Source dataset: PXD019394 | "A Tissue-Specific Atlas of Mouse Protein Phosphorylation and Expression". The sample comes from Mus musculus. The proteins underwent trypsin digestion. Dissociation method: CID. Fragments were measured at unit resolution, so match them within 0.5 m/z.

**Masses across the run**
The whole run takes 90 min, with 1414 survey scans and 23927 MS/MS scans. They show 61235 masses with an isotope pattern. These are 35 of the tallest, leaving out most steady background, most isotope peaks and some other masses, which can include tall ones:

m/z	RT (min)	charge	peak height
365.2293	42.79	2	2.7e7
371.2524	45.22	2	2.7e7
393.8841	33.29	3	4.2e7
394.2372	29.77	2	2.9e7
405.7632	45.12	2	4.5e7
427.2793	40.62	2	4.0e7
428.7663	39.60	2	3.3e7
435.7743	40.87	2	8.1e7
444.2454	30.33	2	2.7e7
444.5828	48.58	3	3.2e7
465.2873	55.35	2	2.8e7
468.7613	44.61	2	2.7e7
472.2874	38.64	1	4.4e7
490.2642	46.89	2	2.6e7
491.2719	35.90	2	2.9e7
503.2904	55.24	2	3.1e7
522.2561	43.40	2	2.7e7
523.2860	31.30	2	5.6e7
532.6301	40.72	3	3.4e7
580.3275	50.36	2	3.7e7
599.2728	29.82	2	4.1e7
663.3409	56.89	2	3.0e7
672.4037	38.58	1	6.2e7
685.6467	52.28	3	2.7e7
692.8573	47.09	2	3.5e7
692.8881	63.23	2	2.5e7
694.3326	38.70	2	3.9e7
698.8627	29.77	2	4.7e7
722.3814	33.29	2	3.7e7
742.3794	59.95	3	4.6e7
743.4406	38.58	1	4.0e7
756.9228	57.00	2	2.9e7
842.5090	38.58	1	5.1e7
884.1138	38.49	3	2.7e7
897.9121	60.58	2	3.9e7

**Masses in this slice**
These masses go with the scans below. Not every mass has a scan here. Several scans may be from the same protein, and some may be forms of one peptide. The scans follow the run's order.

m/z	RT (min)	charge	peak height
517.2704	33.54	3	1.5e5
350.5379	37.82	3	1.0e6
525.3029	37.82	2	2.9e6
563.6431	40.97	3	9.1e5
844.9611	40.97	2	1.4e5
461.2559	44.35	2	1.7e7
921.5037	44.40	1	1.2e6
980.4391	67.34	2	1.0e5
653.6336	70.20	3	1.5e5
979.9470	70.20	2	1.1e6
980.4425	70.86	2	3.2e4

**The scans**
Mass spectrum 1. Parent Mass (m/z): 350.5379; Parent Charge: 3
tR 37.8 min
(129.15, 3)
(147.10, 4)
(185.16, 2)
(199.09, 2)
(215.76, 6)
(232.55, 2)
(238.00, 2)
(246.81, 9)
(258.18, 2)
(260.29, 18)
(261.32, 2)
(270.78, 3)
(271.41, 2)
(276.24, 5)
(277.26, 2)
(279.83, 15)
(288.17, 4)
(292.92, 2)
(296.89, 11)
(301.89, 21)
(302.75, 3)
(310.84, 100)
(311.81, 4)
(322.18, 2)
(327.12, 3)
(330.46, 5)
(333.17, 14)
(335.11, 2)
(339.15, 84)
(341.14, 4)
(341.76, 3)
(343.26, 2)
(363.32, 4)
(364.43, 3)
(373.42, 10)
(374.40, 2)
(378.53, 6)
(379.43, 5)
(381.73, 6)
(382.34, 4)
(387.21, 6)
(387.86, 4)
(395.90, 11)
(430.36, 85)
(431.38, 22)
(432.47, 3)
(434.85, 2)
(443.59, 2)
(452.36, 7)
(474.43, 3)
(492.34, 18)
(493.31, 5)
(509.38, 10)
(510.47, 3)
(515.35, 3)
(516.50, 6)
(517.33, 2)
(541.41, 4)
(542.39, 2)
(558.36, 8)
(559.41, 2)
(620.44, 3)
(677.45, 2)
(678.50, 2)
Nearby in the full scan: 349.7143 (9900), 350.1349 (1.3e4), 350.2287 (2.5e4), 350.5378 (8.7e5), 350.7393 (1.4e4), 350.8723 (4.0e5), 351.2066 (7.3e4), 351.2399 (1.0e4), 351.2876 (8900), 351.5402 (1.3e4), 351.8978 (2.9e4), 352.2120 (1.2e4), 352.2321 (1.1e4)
Peaks accounted for:
y1: 147.10
y2: 260.29
y3: 373.42
y4: 430.36
y4++: 215.76
y5: 558.36
y5++: 279.83
y7++: 387.86
b2: 276.24
b3: 363.32
b4: 492.34
b4++: 246.81
b5: 620.44
b5++: 310.84
b6++: 339.15
b7++: 395.90
y1-H2O: 129.15
b5-H2O++: 301.89
y3 isotope: 374.40
y4 isotope: 431.38
b4 isotope: 493.31
y5 isotope: 559.41
Putative peptide: KFSEQGLLK 0.99
Protein: Receptor-type tyrosine-protein phosphatase zeta (Ptprz1, B9EKR1)

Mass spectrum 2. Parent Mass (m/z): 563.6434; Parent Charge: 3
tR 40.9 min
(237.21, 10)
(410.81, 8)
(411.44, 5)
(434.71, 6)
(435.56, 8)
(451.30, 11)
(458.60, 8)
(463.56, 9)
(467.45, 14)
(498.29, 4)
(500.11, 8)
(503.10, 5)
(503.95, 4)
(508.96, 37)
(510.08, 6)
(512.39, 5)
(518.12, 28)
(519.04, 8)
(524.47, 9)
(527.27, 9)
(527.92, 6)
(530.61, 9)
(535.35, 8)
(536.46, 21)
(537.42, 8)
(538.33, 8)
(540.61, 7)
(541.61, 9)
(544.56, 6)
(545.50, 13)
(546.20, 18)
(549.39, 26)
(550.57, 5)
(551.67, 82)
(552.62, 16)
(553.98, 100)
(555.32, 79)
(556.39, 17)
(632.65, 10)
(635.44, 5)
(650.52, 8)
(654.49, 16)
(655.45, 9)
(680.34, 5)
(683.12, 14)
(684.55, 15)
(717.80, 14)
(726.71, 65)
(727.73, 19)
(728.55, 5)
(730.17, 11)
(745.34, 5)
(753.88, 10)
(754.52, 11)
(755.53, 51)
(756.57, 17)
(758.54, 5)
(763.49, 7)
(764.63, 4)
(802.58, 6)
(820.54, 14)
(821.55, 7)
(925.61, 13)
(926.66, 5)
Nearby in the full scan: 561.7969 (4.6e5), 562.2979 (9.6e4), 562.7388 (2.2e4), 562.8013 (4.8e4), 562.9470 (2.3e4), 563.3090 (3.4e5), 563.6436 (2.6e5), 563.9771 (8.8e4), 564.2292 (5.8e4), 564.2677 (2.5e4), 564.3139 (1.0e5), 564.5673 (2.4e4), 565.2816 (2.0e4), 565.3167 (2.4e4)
Peaks accounted for:
y5: 555.32
y6: 654.49
y7: 755.53
y9: 925.61
y9++: 463.56
y10++: 527.27
y12++: 632.65
y13++: 683.12
y14++: 726.71
y15+++: 530.61
b2: 237.21
b6: 635.44
b7: 763.49
b8: 820.54
b8++: 410.81
b9++: 467.45
b10++: 518.12
b13++: 684.55
y5-NH3: 538.33
b8-H2O: 802.58
b10-H2O++ or b15-H2O+++: 508.96
y5 isotope: 556.39
y6 isotope: 655.45
y7 isotope: 756.57
b7 isotope: 764.63
b8 isotope: 821.55
y9 isotope: 926.66
Putative peptide: VHSTPLQGLTVPHSSK isolated at M+1 0.99
Protein: Receptor-type tyrosine-protein phosphatase zeta (Ptprz1, B9EKR1)

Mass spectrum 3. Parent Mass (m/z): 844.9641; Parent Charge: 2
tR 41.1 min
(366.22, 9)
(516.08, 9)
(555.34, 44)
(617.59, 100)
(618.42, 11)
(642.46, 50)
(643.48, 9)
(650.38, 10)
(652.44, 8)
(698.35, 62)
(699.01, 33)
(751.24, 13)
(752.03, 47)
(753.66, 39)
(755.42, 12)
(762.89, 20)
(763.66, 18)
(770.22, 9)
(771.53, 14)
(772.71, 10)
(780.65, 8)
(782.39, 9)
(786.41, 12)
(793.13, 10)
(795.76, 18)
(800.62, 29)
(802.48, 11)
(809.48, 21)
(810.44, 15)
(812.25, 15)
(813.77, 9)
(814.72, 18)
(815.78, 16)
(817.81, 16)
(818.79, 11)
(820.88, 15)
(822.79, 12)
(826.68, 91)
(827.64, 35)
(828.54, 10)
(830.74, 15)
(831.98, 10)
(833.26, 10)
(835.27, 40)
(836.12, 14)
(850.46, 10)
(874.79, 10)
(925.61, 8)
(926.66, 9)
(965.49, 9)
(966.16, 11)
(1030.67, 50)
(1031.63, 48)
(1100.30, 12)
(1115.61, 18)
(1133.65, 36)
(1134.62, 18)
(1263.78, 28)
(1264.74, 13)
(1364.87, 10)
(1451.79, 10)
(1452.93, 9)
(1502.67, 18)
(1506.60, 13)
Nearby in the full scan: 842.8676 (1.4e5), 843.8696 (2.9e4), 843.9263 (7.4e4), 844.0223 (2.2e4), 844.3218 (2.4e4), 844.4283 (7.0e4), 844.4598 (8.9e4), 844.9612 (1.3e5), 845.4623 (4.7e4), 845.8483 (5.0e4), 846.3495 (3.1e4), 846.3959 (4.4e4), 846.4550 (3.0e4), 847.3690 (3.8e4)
Peaks accounted for:
y5: 555.34
y7: 755.42
y9: 925.61
y12: 1263.78
y13: 1364.87
y14: 1451.79
b11: 1133.65
y8-H2O: 850.46
b6-H2O: 617.59
b8-H2O: 802.48
b11-H2O: 1115.61
parent-H2O++: 835.27
b6-H2O isotope: 618.42
b11 isotope: 1134.62
y12 isotope: 1264.74
y14 isotope: 1452.93
Putative peptide: VHSTPLQGLTVPHSSK isolated at M+1 0.99
Protein: Receptor-type tyrosine-protein phosphatase zeta (Ptprz1, B9EKR1)

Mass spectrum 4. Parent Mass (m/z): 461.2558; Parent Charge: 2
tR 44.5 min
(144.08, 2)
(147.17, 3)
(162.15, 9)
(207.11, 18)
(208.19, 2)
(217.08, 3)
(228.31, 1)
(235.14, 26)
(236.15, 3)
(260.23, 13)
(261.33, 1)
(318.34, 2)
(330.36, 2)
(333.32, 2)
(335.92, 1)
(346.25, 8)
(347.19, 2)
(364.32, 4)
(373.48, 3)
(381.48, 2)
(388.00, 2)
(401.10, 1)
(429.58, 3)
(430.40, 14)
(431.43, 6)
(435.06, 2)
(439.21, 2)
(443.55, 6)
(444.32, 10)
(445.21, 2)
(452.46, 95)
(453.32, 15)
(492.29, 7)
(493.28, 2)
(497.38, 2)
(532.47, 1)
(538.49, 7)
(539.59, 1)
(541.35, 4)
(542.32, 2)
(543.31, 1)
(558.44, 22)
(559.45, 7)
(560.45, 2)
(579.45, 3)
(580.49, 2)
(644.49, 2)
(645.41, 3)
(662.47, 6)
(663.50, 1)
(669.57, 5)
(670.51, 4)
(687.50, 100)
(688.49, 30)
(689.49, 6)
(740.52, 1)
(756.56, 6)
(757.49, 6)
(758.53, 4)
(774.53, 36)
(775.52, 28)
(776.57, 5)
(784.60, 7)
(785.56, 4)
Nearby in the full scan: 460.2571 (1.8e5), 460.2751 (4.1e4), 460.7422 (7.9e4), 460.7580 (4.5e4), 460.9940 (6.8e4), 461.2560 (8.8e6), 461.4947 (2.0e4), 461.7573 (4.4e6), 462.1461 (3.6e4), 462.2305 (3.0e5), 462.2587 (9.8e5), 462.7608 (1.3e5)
Compared with scan 1, the neutral mass is about 128.09 Da lighter. Shared peaks include that scan's y1, y2, y3, y4 and y5. Shifted by that mass: scan 1's b3 to 235.14 (b2 here), b4 to 364.32 (b3 here), b5 to 492.29 (b4 here).
Peaks accounted for:
y1: 147.17
y2: 260.23
y3: 373.48
y4: 430.40
y5: 558.44
y6: 687.50
y7: 774.53
b2: 235.14
b3: 364.32
b4: 492.29
b6: 662.47
b7: 775.52
y5-NH3: 541.35
y6-H2O: 669.57
y7-H2O: 756.56
b3-H2O: 346.25
b6-H2O: 644.49
b6-NH3: 645.41
a2: 207.11
parent-H2O++: 452.46
y4 isotope: 431.43
b4 isotope: 493.28
y5 isotope: 559.45
b6 isotope: 663.50
y6 isotope: 688.49
b7 isotope: 776.57
Putative peptide: FSEQGLLK 0.99
Protein: Receptor-type tyrosine-protein phosphatase zeta (Ptprz1, B9EKR1)

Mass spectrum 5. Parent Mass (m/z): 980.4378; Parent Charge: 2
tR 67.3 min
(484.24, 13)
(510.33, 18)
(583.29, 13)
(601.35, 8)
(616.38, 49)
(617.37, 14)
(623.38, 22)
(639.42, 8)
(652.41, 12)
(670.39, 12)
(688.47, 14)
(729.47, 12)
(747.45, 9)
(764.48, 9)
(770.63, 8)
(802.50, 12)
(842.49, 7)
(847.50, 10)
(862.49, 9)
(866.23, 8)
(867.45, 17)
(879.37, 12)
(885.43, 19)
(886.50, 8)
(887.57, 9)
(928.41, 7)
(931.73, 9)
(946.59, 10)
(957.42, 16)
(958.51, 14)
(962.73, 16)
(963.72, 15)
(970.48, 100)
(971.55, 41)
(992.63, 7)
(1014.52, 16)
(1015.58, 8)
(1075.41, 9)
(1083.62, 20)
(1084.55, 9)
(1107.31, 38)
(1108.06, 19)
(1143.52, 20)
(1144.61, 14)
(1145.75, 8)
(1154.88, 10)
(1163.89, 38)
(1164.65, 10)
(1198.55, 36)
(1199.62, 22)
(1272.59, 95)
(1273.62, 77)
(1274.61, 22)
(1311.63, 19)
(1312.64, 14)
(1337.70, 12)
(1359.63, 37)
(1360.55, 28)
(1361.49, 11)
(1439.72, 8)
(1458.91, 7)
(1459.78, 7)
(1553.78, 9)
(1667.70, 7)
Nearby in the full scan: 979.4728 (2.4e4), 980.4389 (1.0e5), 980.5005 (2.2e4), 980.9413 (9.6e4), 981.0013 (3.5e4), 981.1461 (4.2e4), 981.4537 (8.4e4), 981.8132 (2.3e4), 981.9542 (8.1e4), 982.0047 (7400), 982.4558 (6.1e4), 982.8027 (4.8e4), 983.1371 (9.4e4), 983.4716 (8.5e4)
Peaks accounted for:
y4: 510.33
y5: 623.38
y7: 885.43
y8: 1014.52
y9: 1143.52
y10: 1272.59
y11: 1359.63
b6: 601.35
b7: 688.47
b10: 1075.41
b12: 1337.70
y7-H2O: 867.45
b5-H2O: 484.24
b6-H2O: 583.29
b7-H2O: 670.39
b9-H2O: 928.41
y7 isotope: 886.50
y8 isotope: 1015.58
y9 isotope: 1144.61
y10 isotope: 1273.62
y11 isotope: 1360.55
Putative peptide: EVSADVSEEEN(deam)FLTDFK 0.98
Protein: Receptor-type tyrosine-protein phosphatase zeta (Ptprz1, B9EKR1)

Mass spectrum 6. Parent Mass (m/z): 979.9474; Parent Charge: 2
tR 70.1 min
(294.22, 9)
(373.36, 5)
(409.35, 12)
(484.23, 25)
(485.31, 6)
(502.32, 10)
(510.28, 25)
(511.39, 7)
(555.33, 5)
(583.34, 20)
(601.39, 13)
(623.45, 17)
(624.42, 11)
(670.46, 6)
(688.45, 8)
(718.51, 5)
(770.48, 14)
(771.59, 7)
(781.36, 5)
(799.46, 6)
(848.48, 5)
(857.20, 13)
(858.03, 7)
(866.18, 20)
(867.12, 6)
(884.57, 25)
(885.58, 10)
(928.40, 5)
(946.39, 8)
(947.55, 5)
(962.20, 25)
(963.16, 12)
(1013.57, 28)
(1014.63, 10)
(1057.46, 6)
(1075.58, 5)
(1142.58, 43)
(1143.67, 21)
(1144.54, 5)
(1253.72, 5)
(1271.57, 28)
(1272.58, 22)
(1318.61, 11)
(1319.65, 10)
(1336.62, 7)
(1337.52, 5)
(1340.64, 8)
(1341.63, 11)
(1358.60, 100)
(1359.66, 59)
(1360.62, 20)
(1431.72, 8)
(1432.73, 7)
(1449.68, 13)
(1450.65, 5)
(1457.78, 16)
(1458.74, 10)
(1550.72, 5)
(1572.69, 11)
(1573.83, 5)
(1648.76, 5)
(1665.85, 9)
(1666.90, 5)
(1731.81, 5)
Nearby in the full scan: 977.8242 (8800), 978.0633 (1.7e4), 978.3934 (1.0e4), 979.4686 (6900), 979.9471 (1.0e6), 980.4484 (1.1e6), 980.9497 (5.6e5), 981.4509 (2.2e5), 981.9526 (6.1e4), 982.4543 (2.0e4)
Relative to scan 5, this peptide measures about 0.98 Da lighter. The peaks in common include that scan's b6, b7, b10, y4 and y5.
Peaks accounted for:
y2: 294.22
y3: 409.35
y4: 510.28
y5: 623.45
y6: 770.48
y7: 884.57
y8: 1013.57
y9: 1142.58
y10: 1271.57
y11: 1358.60
y12: 1457.78
y13: 1572.69
y15++: 866.18
b5: 502.32
b6: 601.39
b7: 688.45
b9: 946.39
b10: 1075.58
b12: 1336.62
b13: 1449.68
b14: 1550.72
b15: 1665.85
y10-H2O: 1253.72
y11-H2O: 1340.64
y11-NH3: 1341.63
b5-H2O: 484.23
b6-H2O: 583.34
b7-H2O: 670.46
b8-H2O: 799.46
b9-H2O: 928.40
b10-H2O: 1057.46
b12-H2O: 1318.61
b13-H2O: 1431.72
b15-NH3: 1648.76
b5-H2O isotope: 485.31
y4 isotope: 511.39
y6 isotope: 771.59
y7 isotope: 885.58
b9 isotope: 947.55
y8 isotope: 1014.63
y9 isotope: 1143.67
y10 isotope: 1272.58
b12-H2O isotope: 1319.65
b12 isotope: 1337.52
y11 isotope: 1359.66
b13 isotope: 1450.65
y12 isotope: 1458.74
y13 isotope: 1573.83
b15 isotope: 1666.90
Putative peptide: EVSADVSEEENFLTDFK 0.99
Protein: Receptor-type tyrosine-protein phosphatase zeta (Ptprz1, B9EKR1)

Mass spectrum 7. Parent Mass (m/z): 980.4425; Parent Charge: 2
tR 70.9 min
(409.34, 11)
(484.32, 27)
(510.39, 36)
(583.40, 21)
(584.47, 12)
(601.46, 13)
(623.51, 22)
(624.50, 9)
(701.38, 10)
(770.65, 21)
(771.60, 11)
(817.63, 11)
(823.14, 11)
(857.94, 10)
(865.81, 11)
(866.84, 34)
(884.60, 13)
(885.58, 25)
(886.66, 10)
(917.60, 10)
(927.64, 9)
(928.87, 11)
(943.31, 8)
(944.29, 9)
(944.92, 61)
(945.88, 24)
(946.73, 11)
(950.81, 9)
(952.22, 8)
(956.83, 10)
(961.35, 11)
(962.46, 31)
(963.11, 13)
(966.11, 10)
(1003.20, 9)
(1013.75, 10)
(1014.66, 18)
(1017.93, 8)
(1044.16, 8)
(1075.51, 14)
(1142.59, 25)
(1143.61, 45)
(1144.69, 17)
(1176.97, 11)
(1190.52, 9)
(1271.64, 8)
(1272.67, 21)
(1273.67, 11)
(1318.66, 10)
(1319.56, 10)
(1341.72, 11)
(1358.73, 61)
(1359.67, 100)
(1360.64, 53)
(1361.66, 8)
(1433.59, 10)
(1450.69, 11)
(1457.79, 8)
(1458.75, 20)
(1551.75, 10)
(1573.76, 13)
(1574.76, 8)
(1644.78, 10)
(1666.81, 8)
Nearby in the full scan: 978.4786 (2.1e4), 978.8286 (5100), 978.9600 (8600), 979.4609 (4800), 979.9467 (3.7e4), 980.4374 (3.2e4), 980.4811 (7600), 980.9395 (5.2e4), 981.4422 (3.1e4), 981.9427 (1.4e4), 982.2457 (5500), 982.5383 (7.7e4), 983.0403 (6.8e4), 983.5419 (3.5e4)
Same precursor as scan 5, but 4 min later. Recurring here: that scan's b10, y4, y5, y7, y8, y9, y10 and y11.
Peaks accounted for:
y3: 409.34
y4: 510.39
y5: 623.51
y6: 770.65
y7: 885.58
y8: 1014.66
y9: 1143.61
y10: 1272.67
y11: 1359.67
y12: 1458.75
y13: 1573.76
y14: 1644.78
y14++: 823.14
y15++: 866.84
b6: 601.46
b10: 1075.51
b11: 1190.52
b13: 1450.69
b14: 1551.75
b15: 1666.81
y11-H2O: 1341.72
b5-H2O: 484.32
b6-H2O: 583.40
y5 isotope: 624.50
y6 isotope: 771.60
y7 isotope: 886.66
y9 isotope: 1144.69
y10 isotope: 1273.67
y11 isotope: 1360.64
y13 isotope: 1574.76
Putative peptide: EVSADVSEEEN(deam)FLTDFK 0.98
Protein: Receptor-type tyrosine-protein phosphatase zeta (Ptprz1, B9EKR1)

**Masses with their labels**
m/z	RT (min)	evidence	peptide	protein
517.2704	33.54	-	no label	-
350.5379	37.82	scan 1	KFSEQGLLK	Ptprz1
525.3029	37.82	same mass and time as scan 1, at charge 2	KFSEQGLLK	Ptprz1
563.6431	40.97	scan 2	VHSTPLQGLTVPHSSK isolated at M+1	Ptprz1
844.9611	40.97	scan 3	VHSTPLQGLTVPHSSK isolated at M+1	Ptprz1
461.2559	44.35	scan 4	FSEQGLLK	Ptprz1
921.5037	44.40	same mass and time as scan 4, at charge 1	FSEQGLLK	Ptprz1
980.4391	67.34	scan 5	EVSADVSEEEN(deam)FLTDFK	Ptprz1
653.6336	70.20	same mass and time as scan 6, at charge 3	EVSADVSEEENFLTDFK	Ptprz1
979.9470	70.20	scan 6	EVSADVSEEENFLTDFK	Ptprz1
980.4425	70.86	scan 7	EVSADVSEEEN(deam)FLTDFK	Ptprz1

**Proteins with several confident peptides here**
- Scans 1, 2, 3, 4, 5, 6 and 7: 4 peptides of Receptor-type tyrosine-protein phosphatase zeta (Ptprz1, B9EKR1). These scans cover residues 570-586 and 1259-1283 of its 2312 residues.